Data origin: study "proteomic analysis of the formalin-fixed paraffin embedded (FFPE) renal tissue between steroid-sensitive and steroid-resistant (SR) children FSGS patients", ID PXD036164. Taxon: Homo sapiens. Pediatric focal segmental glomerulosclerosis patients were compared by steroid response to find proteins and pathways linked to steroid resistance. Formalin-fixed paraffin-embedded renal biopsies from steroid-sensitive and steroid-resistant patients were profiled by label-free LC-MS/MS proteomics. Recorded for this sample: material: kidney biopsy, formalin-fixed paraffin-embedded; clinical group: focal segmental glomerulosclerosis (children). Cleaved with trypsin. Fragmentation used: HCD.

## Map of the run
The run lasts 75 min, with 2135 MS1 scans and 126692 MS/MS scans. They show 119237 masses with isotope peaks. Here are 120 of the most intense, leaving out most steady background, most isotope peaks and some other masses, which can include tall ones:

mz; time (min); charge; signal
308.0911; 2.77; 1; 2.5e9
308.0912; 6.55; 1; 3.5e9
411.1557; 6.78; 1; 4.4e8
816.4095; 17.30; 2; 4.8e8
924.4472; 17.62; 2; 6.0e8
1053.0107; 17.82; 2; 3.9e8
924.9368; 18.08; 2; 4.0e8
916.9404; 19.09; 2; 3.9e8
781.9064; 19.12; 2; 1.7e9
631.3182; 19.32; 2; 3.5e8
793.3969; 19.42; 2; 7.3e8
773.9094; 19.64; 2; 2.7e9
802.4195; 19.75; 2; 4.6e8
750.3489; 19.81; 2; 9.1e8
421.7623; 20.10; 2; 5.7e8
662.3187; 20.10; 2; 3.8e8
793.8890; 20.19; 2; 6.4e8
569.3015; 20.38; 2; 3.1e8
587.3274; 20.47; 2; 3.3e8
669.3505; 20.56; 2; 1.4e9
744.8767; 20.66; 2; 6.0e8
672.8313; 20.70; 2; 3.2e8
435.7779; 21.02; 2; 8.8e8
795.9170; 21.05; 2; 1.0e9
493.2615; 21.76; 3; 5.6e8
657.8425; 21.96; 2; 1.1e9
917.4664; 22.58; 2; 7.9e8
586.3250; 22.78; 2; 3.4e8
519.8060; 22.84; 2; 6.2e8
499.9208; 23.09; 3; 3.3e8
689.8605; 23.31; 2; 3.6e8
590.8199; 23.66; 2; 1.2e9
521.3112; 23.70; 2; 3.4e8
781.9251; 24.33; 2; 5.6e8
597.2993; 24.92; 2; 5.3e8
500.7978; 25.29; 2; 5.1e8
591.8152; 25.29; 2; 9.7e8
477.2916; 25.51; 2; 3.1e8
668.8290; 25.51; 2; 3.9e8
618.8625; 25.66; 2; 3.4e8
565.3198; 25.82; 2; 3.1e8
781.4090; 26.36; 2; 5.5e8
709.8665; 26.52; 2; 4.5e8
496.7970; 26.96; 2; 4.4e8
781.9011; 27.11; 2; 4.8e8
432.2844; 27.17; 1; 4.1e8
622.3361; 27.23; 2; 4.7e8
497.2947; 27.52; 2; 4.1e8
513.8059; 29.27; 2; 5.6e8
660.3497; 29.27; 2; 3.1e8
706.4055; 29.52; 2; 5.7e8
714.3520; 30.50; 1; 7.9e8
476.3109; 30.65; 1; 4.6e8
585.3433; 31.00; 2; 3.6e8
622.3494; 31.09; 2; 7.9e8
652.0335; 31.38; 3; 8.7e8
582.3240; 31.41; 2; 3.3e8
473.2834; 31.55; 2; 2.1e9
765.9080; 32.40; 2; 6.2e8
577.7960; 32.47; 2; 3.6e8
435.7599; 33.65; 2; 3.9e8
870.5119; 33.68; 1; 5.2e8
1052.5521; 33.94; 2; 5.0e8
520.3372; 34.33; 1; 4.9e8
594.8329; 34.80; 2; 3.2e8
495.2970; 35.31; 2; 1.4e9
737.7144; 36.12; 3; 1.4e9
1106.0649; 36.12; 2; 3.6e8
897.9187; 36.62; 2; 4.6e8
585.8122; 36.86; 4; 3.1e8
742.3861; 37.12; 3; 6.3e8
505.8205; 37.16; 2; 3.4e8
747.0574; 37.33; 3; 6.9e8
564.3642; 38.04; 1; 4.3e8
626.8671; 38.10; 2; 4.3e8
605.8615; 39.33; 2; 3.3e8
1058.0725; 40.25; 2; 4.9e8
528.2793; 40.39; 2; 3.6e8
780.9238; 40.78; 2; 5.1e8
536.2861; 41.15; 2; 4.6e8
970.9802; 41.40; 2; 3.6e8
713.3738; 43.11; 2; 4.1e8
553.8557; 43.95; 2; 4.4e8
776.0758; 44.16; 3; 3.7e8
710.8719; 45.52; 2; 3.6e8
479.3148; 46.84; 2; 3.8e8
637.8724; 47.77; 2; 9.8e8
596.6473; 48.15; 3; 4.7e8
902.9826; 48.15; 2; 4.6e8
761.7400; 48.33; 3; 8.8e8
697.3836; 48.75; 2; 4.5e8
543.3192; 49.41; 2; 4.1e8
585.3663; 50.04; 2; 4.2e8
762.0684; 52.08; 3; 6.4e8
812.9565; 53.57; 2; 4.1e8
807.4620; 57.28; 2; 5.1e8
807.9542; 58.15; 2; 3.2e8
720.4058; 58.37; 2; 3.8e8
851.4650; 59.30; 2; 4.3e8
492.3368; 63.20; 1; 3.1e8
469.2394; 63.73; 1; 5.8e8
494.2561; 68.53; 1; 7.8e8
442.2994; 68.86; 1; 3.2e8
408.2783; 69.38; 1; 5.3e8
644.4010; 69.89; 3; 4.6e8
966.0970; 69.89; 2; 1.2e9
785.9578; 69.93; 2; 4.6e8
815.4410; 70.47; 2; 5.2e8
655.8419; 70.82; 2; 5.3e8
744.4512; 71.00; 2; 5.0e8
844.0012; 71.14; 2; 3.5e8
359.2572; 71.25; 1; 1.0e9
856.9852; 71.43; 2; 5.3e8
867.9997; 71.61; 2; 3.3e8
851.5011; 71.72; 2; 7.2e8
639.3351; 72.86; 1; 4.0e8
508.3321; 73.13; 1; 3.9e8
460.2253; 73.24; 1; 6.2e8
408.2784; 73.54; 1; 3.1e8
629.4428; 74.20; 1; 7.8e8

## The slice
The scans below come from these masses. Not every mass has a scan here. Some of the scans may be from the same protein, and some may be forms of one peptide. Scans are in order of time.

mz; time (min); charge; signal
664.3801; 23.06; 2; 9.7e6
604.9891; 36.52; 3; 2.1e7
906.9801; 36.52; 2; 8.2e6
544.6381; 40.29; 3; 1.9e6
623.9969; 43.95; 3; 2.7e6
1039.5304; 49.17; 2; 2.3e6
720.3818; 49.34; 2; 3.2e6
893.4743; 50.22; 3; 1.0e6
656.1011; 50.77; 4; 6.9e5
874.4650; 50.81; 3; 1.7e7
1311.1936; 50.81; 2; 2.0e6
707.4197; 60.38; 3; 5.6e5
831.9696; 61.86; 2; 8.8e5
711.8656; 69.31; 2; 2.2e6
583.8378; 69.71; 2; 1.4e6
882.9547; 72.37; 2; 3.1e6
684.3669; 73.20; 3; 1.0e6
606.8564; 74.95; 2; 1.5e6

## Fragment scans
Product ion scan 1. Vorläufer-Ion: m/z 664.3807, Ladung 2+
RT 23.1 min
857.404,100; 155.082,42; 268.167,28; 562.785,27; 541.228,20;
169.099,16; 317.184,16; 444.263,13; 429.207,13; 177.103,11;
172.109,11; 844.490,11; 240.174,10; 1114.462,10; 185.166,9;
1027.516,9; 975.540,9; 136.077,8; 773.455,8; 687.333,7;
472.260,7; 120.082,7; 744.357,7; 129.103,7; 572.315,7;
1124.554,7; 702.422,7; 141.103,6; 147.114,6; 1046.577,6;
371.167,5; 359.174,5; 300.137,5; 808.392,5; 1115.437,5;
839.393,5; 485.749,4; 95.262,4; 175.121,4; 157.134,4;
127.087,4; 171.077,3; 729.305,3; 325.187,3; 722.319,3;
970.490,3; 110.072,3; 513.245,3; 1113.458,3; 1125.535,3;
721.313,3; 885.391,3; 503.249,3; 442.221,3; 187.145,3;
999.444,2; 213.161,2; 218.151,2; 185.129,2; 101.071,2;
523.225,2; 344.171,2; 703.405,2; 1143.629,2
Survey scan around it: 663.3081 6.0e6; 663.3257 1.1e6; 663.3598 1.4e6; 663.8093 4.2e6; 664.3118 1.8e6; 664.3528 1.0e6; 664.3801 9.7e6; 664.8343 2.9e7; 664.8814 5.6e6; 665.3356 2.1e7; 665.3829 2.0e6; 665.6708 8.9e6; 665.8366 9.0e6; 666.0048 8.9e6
Proposed peptide: IAPAMAAGNTVIAK, 90%
From: 2-aminomuconic semialdehyde dehydrogenase (ALDH8A1, Q9H2A2)
What each peak is: {"129.10": "y1-H2O", "147.11": "y1", "157.13": "a2", "185.13": "b2", "218.15": "y2", "572.32": "y12^2", "702.42": "y7", "773.46": "y8", "844.49": "y9", "975.54": "y10", "1046.58": "y11", "1143.63": "y12"}

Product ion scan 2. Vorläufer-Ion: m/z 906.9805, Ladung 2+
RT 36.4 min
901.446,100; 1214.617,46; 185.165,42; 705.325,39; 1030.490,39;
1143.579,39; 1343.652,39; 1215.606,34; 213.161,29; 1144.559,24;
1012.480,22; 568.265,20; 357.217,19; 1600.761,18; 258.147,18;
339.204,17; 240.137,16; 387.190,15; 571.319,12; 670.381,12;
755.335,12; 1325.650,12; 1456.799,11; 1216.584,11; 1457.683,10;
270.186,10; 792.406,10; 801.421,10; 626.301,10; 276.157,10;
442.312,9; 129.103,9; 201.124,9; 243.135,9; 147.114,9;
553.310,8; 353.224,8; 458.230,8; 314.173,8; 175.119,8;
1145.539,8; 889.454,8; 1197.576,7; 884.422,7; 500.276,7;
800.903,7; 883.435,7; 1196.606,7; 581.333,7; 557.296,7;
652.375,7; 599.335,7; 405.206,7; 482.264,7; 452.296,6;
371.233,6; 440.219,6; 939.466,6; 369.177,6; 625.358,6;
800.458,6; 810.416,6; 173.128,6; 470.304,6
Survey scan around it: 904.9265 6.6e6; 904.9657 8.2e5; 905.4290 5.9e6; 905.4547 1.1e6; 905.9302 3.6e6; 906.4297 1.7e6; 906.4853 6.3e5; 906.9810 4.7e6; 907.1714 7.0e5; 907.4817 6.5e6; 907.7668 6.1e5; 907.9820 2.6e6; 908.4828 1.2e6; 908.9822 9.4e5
Proposed peptide: VLGSLEALEPVHYEEK, 99%
From: Amine oxidase [flavin-containing] B (MAOB, P27338)
What each peak is: {"129.10": "y1-H2O", "147.11": "y1", "173.13": "int. SL-CO", "185.17": "a2", "201.12": "int. SL", "213.16": "b2", "243.14": "int. LE", "258.15": "y2-H2O", "270.19": "b3", "276.16": "y2", "314.17": "int. LEA", "339.20": "b4-H2O", "357.22": "b4", "371.23": "int. LGSL", "387.19": "y3-H2O", "405.21": "y3", "452.30": "b5-H2O", "470.30": "b5", "568.27": "y4", "581.33": "b6-H2O", "599.34": "b6", "626.30": "int. PVHYE", "652.38": "b7-H2O", "670.38": "b7", "705.33": "y5", "800.90": "y14^2", "883.44": "y7-H2O", "884.42": "y7-NH3", "901.45": "y7", "1012.48": "y8-H2O", "1030.49": "y8", "1143.58": "y9", "1196.61": "y10-H2O", "1197.58": "y10-NH3", "1214.62": "y10", "1325.65": "y11-H2O", "1343.65": "y11"}

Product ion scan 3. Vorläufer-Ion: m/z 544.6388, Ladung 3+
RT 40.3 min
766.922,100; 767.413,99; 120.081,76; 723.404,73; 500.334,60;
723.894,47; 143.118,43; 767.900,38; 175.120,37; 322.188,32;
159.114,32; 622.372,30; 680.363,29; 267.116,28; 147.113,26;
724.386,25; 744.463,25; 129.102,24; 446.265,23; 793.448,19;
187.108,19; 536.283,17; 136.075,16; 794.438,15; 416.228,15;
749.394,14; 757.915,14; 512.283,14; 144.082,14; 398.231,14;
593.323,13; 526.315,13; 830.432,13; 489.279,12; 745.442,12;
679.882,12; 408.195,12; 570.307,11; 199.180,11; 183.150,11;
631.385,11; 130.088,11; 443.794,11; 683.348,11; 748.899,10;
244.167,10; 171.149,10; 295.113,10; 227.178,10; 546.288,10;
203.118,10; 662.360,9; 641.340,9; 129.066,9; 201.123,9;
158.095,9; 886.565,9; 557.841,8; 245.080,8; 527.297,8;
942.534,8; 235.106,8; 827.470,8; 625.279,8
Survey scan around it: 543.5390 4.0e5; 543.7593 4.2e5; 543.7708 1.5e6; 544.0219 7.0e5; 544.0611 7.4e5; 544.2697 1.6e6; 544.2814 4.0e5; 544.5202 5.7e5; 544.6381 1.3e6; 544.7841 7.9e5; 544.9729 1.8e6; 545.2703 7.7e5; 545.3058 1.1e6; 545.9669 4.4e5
Proposed peptide: VSSDEDLK[+14.0157]LTELLR, 90%
From: Sorting nexin-5 (SNX5, Q9Y5X3)
What each peak is: {"158.10": "y1-NH3", "159.11": "a2", "175.12": "y1", "187.11": "b2", "443.79": "y7^2", "500.33": "y8^2", "557.84": "y9^2", "622.37": "y10^2", "631.39": "y5", "679.88": "y11^2", "723.40": "y12^2", "744.46": "y6", "757.92": "y13-H2O^2", "766.92": "y13^2", "886.57": "y7"}

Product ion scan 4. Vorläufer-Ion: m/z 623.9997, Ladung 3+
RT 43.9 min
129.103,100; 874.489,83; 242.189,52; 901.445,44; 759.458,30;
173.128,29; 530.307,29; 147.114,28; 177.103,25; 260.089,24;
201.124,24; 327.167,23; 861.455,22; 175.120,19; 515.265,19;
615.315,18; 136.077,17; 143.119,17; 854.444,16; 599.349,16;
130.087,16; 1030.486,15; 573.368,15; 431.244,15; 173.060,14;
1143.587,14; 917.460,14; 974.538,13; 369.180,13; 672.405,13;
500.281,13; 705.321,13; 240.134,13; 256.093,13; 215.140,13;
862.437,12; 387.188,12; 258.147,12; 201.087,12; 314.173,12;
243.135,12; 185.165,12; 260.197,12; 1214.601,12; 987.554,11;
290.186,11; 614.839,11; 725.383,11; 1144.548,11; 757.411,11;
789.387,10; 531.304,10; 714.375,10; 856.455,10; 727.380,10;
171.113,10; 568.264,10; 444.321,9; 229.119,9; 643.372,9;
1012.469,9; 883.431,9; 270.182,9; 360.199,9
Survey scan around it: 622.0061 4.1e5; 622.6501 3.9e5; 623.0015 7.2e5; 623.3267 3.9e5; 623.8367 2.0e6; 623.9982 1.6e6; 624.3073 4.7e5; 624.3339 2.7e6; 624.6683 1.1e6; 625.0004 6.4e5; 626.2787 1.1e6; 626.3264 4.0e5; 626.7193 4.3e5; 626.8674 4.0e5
Relative to scan 2, the neutral mass is about 57.03 Da heavier. Shared peaks include scan 2's y1, y4, y5, y7, y8, y9 and y10.
Proposed peptide: [+57.0215]-VLGSLEALEPVHYEEK, 70% / something unlisted, 30%
From: Amine oxidase [flavin-containing] B (MAOB, P27338), if the peptide is right
What each peak is: {"129.10": "a1", "130.09": "y1-NH3", "136.08": "immonium Y", "147.11": "y1", "242.19": "a2", "258.15": "y2-H2O", "270.18": "b2", "314.17": "int. LEA", "387.19": "y3-H2O", "515.27": "y13^3", "568.26": "y4", "705.32": "y5", "862.44": "b15^2", "883.43": "y7-H2O", "901.45": "y7", "1012.47": "y8-H2O", "1030.49": "y8", "1143.59": "y9", "1214.60": "y10"}

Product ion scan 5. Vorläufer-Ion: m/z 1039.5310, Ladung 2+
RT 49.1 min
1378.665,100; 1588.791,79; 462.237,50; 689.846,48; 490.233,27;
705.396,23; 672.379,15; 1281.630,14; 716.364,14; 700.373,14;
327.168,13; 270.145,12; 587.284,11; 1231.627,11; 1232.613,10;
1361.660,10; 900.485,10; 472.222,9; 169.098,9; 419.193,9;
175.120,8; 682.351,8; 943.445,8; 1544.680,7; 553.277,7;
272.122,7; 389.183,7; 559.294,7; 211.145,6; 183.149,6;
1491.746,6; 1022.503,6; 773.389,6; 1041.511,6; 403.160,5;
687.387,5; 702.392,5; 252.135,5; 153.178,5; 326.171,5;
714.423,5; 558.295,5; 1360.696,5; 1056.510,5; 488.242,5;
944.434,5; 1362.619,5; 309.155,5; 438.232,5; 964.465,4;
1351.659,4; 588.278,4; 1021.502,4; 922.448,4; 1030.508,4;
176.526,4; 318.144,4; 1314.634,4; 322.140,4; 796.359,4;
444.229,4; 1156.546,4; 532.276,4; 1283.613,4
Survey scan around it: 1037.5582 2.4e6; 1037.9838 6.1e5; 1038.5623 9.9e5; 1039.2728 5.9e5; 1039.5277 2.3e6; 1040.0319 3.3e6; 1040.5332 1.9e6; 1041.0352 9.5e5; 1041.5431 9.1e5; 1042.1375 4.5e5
Proposed peptide: PATGYPLPPQIFNESQYR, 99%
From: Adapter SH3BGRL (SH3BGRL, O75368)
What each peak is: {"169.10": "b2", "175.12": "y1", "183.15": "int. PL-CO", "211.15": "int. PL", "252.14": "b3-H2O", "270.15": "b3", "309.16": "b4-H2O", "318.14": "int. GYP", "322.14": "int. TGY", "327.17": "b4", "419.19": "int. TGYP", "462.24": "a5", "472.22": "b5-H2O", "490.23": "b5", "553.28": "y4", "587.28": "b6", "672.38": "a7", "682.35": "b7-H2O", "689.85": "y11^2", "700.37": "b7", "796.36": "y6", "943.45": "y7", "1030.51": "prec-H2O^2", "1056.51": "y8", "1281.63": "y10", "1361.66": "y11-NH3", "1378.67": "y11", "1491.75": "y12", "1588.79": "y13"}

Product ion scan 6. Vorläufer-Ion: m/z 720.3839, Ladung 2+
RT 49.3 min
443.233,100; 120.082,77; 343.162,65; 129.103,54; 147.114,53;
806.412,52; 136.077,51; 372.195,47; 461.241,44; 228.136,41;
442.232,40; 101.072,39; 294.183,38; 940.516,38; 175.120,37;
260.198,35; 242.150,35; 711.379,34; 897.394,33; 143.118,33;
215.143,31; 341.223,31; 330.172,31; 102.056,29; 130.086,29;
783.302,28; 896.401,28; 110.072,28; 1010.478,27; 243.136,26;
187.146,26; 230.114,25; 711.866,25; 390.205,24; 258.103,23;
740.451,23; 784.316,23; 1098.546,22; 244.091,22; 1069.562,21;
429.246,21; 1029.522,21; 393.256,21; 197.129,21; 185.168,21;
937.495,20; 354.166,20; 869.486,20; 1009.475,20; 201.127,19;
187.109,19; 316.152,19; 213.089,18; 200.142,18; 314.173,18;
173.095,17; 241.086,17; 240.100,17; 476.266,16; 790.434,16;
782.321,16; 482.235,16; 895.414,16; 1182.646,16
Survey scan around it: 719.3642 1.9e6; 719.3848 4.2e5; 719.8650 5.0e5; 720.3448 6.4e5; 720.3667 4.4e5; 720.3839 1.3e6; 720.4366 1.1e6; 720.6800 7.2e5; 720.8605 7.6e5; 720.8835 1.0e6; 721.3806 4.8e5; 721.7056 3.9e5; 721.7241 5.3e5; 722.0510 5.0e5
Proposed peptide: QELEAEYLAVFK, 99%
From: Sorting nexin-5 (SNX5, Q9Y5X3)
What each peak is: {"101.07": "a1", "102.06": "immonium E", "120.08": "immonium F", "129.10": "y1-H2O", "130.09": "y1-NH3", "136.08": "immonium Y", "147.11": "y1", "230.11": "a2", "240.10": "b2-H2O", "241.09": "b2-NH3", "294.18": "y2", "314.17": "int. LEA", "354.17": "b3-NH3", "393.26": "y3", "711.38": "prec-H2O^2", "711.87": "prec-NH3^2", "869.49": "y7", "940.52": "y8", "1069.56": "y9", "1182.65": "y10"}

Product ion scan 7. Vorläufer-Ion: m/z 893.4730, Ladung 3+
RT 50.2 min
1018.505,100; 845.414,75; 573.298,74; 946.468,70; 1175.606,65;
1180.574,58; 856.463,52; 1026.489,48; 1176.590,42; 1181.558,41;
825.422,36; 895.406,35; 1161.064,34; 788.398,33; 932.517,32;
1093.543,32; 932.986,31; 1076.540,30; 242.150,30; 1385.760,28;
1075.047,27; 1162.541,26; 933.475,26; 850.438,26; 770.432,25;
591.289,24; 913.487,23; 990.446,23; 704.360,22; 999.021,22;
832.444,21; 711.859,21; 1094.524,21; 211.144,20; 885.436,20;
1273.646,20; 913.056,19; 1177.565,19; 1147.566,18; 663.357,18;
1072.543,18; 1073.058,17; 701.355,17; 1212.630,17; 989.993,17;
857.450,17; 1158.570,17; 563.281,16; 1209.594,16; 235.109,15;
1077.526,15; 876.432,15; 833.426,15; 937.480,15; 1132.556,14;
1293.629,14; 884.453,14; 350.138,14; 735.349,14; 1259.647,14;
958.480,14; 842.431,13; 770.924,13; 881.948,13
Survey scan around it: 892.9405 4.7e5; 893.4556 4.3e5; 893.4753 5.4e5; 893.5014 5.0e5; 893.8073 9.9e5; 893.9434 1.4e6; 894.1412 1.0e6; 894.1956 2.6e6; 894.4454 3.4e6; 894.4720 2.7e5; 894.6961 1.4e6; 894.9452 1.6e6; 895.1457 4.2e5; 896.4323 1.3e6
Proposed peptide: VGEALVSH[+57.0215]PEVPLISFTGSQPTAER, 30% / something unlisted, 70%
From: 2-aminomuconic semialdehyde dehydrogenase (ALDH8A1, Q9H2A2), if the peptide is right
What each peak is: {"573.30": "y5", "701.36": "y6", "788.40": "y7", "832.44": "b8-H2O", "845.41": "y8", "850.44": "b8", "857.45": "y16-H2O^2", "946.47": "y9", "1076.54": "b10", "1093.54": "y10", "1162.54": "y11-H2O", "1175.61": "b11", "1180.57": "y11", "1293.63": "y12", "1385.76": "b13"}

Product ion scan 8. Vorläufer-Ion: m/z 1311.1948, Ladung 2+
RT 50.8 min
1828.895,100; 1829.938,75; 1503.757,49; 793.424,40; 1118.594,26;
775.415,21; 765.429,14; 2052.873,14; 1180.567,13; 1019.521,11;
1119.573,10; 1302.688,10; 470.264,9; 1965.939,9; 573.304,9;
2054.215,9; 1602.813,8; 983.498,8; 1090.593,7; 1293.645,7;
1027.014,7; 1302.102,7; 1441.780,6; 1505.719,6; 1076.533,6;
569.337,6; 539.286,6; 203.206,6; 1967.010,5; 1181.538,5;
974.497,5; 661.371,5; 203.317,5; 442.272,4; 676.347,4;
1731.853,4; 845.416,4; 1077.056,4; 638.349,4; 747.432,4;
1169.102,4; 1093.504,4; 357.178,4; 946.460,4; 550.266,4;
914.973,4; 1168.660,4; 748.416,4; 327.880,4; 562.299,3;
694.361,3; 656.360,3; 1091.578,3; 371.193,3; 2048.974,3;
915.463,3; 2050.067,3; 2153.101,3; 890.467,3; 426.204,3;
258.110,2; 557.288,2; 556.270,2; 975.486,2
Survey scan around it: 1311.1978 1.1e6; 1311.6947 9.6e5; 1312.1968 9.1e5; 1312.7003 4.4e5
Proposed peptide: VGEALVSHPEVPLISFTGSQPTAER, 99%
From: 2-aminomuconic semialdehyde dehydrogenase (ALDH8A1, Q9H2A2)
What each peak is: {"258.11": "int. GEA", "357.18": "b4", "371.19": "int. GEAL", "470.26": "b5", "556.27": "y5-NH3", "569.34": "b6", "573.30": "y5", "638.35": "b7-H2O", "656.36": "b7", "765.43": "a8", "775.42": "b8-H2O", "793.42": "b8", "845.42": "y8", "890.47": "b9", "914.97": "y17^2", "946.46": "y9", "974.50": "y18-H2O^2", "983.50": "y18^2", "1019.52": "b10", "1027.01": "y19^2", "1090.59": "a11", "1118.59": "b11", "1180.57": "y11", "1293.65": "y12", "1302.69": "prec-NH3^2", "1441.78": "b14", "1503.76": "y14"}

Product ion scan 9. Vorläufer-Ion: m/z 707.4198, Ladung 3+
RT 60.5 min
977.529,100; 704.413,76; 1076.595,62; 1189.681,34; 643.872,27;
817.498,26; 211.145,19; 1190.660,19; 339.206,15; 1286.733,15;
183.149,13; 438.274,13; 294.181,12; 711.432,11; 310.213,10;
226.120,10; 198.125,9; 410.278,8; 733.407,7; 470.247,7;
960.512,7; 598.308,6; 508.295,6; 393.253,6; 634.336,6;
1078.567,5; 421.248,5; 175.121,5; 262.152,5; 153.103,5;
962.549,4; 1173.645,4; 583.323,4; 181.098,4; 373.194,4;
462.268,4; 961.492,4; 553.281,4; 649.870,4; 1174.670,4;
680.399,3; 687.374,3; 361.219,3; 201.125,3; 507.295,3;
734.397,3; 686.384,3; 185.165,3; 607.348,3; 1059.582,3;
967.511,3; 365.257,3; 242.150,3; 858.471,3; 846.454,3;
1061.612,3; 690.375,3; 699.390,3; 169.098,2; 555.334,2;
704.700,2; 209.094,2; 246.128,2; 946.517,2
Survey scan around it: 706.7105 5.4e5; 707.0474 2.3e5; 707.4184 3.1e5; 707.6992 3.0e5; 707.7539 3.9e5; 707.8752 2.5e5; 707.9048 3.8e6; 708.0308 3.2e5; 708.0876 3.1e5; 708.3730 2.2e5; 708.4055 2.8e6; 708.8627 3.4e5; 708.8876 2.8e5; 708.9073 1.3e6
Proposed peptide: unknown

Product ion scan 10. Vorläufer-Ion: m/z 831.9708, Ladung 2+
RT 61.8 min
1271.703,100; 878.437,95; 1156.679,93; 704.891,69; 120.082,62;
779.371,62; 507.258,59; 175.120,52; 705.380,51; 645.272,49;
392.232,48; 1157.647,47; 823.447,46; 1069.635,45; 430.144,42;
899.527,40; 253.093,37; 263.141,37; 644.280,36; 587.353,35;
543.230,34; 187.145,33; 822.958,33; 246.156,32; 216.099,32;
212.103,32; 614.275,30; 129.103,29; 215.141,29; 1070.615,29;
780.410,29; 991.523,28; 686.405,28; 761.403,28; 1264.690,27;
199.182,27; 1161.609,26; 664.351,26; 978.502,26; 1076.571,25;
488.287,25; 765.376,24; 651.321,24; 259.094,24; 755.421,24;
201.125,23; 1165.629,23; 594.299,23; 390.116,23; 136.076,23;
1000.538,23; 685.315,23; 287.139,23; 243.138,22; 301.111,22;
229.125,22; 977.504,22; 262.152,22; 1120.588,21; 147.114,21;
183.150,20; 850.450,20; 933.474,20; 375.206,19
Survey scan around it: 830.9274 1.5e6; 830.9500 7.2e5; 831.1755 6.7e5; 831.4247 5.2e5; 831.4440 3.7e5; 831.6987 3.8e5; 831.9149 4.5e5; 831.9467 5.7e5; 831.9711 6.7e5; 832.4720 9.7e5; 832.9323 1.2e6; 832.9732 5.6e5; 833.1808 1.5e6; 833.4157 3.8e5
Proposed peptide: [+27.9949]-LLHDSGLNVVVLEAR, 85% / something unlisted, 15%
From: Amine oxidase [flavin-containing] B (MAOB, P27338)
What each peak is: {"175.12": "y1", "215.14": "int. LE-CO", "229.13": "y2-NH3", "243.14": "int. LE", "246.16": "y2", "253.09": "int. HD", "375.21": "y3", "392.23": "b3", "488.29": "y4", "507.26": "b4", "587.35": "y5", "594.30": "b5", "651.32": "b6", "704.89": "y13^2", "822.96": "prec-H2O^2", "823.45": "prec-NH3^2", "850.45": "a8", "878.44": "b8", "899.53": "y8", "977.50": "b9", "978.50": "b9 M+1", "1069.64": "y10", "1076.57": "b10", "1156.68": "y11", "1157.65": "b11-H2O", "1271.70": "y12"}

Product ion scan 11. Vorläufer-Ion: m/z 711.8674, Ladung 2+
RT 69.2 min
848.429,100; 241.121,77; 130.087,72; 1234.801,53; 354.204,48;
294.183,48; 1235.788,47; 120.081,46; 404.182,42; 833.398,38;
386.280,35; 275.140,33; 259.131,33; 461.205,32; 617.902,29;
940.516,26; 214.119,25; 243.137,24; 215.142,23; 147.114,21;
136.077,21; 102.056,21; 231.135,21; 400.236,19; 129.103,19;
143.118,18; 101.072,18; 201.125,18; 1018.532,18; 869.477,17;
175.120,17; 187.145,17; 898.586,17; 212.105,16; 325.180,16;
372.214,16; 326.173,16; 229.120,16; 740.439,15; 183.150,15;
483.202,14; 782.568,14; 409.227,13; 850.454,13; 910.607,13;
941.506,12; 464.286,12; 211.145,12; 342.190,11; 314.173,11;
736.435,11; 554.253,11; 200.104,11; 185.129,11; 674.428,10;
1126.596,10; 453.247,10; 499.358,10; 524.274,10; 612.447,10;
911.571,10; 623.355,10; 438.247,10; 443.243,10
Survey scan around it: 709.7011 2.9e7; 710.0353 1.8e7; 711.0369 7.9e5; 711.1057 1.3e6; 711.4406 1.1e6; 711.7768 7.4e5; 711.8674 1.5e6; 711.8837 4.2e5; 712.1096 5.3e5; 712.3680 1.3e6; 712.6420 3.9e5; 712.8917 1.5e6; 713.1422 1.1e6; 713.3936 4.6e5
Against scan 6, the neutral mass is about 17.03 Da lighter. The peaks in common include scan 6's y1, y2, y7 and y8.
Proposed peptide: [-17.0265]-QELEAEYLAVFK, 99%
From: Sorting nexin-5 (SNX5, Q9Y5X3)
What each peak is: {"101.07": "immonium Q", "102.06": "immonium E", "120.08": "immonium F", "129.10": "y1-H2O", "130.09": "y1-NH3", "136.08": "immonium Y", "147.11": "y1", "294.18": "y2", "314.17": "int. LEA", "326.17": "a3", "464.29": "y4", "483.20": "b4", "554.25": "b5", "740.44": "y6", "869.48": "y7", "940.52": "y8"}

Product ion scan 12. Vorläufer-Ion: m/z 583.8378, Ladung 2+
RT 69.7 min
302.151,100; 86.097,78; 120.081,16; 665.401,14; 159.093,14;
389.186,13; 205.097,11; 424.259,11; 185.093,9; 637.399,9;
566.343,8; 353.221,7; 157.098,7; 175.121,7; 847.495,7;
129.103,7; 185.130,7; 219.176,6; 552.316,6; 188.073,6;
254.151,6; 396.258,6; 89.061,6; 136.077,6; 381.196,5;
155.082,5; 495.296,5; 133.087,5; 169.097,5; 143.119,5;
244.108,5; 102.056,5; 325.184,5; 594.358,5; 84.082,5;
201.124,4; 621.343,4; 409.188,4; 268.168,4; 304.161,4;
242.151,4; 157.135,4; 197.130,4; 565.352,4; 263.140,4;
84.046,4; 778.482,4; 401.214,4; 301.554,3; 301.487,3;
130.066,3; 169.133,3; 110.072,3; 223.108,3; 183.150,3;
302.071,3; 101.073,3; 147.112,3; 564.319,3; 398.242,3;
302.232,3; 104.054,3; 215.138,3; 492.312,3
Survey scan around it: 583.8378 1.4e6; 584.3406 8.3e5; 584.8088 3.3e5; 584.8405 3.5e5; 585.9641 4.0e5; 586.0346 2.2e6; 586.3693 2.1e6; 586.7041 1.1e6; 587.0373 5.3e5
Proposed peptide: APVGVAGLISPW, 99%
From: 2-aminomuconic semialdehyde dehydrogenase (ALDH8A1, Q9H2A2)
What each peak is: {"86.10": "immonium L/I", "129.10": "int. VG-CO", "157.10": "int. VG", "159.09": "immonium W", "169.10": "b2", "169.13": "int. PV-CO", "185.09": "int. SP", "197.13": "int. PV", "201.12": "int. IS", "205.10": "y1", "242.15": "int. AGL", "254.15": "int. PVG", "268.17": "b3", "302.15": "y2", "325.18": "b4", "353.22": "int. PVGV", "389.19": "y3", "424.26": "b5", "495.30": "b6", "552.32": "b7", "665.40": "b8", "778.48": "b9", "847.50": "b10-H2O"}

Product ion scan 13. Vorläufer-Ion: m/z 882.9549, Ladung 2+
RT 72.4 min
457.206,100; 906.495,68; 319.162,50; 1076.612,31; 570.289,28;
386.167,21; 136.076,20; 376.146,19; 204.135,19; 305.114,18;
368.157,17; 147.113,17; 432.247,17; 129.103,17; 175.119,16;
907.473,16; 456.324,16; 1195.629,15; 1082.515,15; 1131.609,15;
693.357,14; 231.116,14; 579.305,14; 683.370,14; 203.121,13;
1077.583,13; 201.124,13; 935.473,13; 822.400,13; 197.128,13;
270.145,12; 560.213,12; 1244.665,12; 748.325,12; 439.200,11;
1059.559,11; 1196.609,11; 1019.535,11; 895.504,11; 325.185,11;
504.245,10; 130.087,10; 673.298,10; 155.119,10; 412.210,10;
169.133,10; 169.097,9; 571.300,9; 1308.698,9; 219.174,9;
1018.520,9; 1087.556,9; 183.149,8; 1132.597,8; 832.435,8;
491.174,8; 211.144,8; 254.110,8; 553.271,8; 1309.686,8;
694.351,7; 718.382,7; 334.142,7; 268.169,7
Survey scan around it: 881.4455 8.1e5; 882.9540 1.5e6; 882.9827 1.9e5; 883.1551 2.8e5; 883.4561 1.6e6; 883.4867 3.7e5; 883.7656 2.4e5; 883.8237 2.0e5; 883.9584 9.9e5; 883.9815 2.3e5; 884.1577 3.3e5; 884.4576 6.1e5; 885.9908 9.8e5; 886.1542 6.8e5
Proposed peptide: [+42.0106]-AGTNALLM[+15.9949]LENFIDGK, 99%
From: 2-aminomuconic semialdehyde dehydrogenase (ALDH8A1, Q9H2A2)
What each peak is: {"129.10": "y1-H2O", "130.09": "y1-NH3", "147.11": "y1", "204.14": "y2", "254.11": "b3-H2O", "319.16": "y3", "368.16": "b4-H2O", "386.17": "b4", "432.25": "y4", "439.20": "b5-H2O", "457.21": "b5", "504.25": "int. LENF", "553.27": "b6-NH3", "570.29": "b6", "683.37": "b7", "693.36": "y6", "822.40": "y7", "935.47": "y8", "1018.52": "y9-CH4SO", "1082.52": "y9", "1131.61": "y10-CH4SO", "1308.70": "y11"}

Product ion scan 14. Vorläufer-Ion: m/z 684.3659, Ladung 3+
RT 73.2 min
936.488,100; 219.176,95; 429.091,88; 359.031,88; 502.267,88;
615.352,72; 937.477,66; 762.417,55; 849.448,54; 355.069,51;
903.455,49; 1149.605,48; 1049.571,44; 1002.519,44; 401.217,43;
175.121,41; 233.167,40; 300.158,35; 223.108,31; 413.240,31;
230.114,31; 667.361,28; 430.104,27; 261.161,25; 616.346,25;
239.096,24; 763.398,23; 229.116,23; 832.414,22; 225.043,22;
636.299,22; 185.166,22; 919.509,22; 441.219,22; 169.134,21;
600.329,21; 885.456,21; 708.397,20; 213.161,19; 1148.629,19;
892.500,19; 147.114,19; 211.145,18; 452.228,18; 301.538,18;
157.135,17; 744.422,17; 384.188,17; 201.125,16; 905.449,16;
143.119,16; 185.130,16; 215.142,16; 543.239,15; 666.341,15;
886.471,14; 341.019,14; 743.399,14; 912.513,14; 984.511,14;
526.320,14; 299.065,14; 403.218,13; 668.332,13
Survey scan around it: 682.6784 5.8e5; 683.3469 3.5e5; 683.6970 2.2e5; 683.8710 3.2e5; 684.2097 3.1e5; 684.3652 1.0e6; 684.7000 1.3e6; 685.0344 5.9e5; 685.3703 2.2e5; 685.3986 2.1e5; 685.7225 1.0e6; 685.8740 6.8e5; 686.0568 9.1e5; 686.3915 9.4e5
Proposed peptide: LFGASC[+57.0215]PVAVLSSFLTPER, 99%
From: Alpha-mannosidase 2C1 (MAN2C1, Q9NTJ4)
What each peak is: {"175.12": "y1", "233.17": "a2", "261.16": "b2", "384.19": "y3-NH3", "401.22": "y3", "502.27": "y4", "615.35": "y5", "708.40": "y13^2", "744.42": "y6-H2O", "762.42": "y6", "832.41": "b8", "849.45": "y7", "903.46": "b9", "936.49": "y8", "984.51": "b10-H2O", "1002.52": "b10", "1049.57": "y9", "1148.63": "y10"}

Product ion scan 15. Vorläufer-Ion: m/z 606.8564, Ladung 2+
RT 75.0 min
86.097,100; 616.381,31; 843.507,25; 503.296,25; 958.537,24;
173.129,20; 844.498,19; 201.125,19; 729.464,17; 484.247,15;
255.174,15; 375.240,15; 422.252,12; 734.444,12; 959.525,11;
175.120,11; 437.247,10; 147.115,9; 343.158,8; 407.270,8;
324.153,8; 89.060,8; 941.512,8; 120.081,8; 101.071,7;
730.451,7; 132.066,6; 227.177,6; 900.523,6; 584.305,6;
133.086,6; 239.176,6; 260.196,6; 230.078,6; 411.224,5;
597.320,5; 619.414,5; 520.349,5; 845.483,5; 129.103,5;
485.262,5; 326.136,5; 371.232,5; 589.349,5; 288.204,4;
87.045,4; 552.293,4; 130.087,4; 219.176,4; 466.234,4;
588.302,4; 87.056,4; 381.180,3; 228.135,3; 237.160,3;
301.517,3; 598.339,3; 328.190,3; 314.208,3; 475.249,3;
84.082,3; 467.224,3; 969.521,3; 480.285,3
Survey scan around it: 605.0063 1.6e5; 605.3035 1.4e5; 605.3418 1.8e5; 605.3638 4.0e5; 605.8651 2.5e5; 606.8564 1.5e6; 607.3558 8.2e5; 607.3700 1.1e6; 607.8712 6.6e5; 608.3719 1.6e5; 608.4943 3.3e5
Proposed peptide: [+27.9949]-IINDLLQSLR, 80% / something unlisted, 20%
From: Far upstream element-binding protein 2 (KHSRP, Q92945), if the peptide is right
What each peak is: {"86.10": "immonium L/I", "87.06": "immonium N", "101.07": "immonium Q", "173.13": "int. SL-CO", "175.12": "y1", "201.13": "int. SL", "227.18": "a2", "228.14": "int. IN", "230.08": "int. ND", "237.16": "b2-H2O", "255.17": "b2", "288.20": "y2", "375.24": "y3", "466.23": "b4-H2O", "467.22": "b4-NH3", "484.25": "b4", "503.30": "y4", "597.32": "b5", "598.34": "prec-NH3^2", "616.38": "y5", "729.46": "y6", "844.50": "y7", "941.51": "y8-NH3", "958.54": "y8"}

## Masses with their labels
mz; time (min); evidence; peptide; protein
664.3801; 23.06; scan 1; IAPAMAAGNTVIAK; ALDH8A1
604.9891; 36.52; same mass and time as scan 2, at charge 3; VLGSLEALEPVHYEEK; MAOB
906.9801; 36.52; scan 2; VLGSLEALEPVHYEEK; MAOB
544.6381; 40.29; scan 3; VSSDEDLK[+14.0157]LTELLR; SNX5
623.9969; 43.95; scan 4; [+57.0215]-VLGSLEALEPVHYEEK (uncertain); MAOB, if the peptide is right
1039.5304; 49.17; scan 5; PATGYPLPPQIFNESQYR; SH3BGRL
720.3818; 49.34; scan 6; QELEAEYLAVFK; SNX5
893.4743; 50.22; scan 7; VGEALVSH[+57.0215]PEVPLISFTGSQPTAER (only a guess); ALDH8A1, if the peptide is right
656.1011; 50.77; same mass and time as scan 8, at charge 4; VGEALVSHPEVPLISFTGSQPTAER; ALDH8A1
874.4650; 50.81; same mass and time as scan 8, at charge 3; VGEALVSHPEVPLISFTGSQPTAER; ALDH8A1
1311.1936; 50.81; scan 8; VGEALVSHPEVPLISFTGSQPTAER; ALDH8A1
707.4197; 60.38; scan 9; not assigned; -
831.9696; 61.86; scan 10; [+27.9949]-LLHDSGLNVVVLEAR; MAOB
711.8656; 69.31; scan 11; [-17.0265]-QELEAEYLAVFK; SNX5
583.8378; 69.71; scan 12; APVGVAGLISPW; ALDH8A1
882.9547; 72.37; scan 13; [+42.0106]-AGTNALLM[+15.9949]LENFIDGK; ALDH8A1
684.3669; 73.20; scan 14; LFGASC[+57.0215]PVAVLSSFLTPER; MAN2C1
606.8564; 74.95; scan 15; [+27.9949]-IINDLLQSLR (uncertain); KHSRP, if the peptide is right

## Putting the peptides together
- Scans 1, 8, 12 and 13: 4 peptides of 2-aminomuconic semialdehyde dehydrogenase (ALDH8A1, Q9H2A2). These scans cover residues 2-17, 143-154, 165-178 and 214-238 of its 487 residues. Scan 7 may belong here too.
- Scans 2 and 10: 2 peptides of Amine oxidase [flavin-containing] B (MAOB, P27338). These scans cover residues 22-36 and 371-386 of its 520 residues. Scan 4 may belong here too.
- Scans 3, 6 and 11: 2 peptides of Sorting nexin-5 (SNX5, Q9Y5X3). These scans cover residues 126-137 and 283-296 of its 404 residues.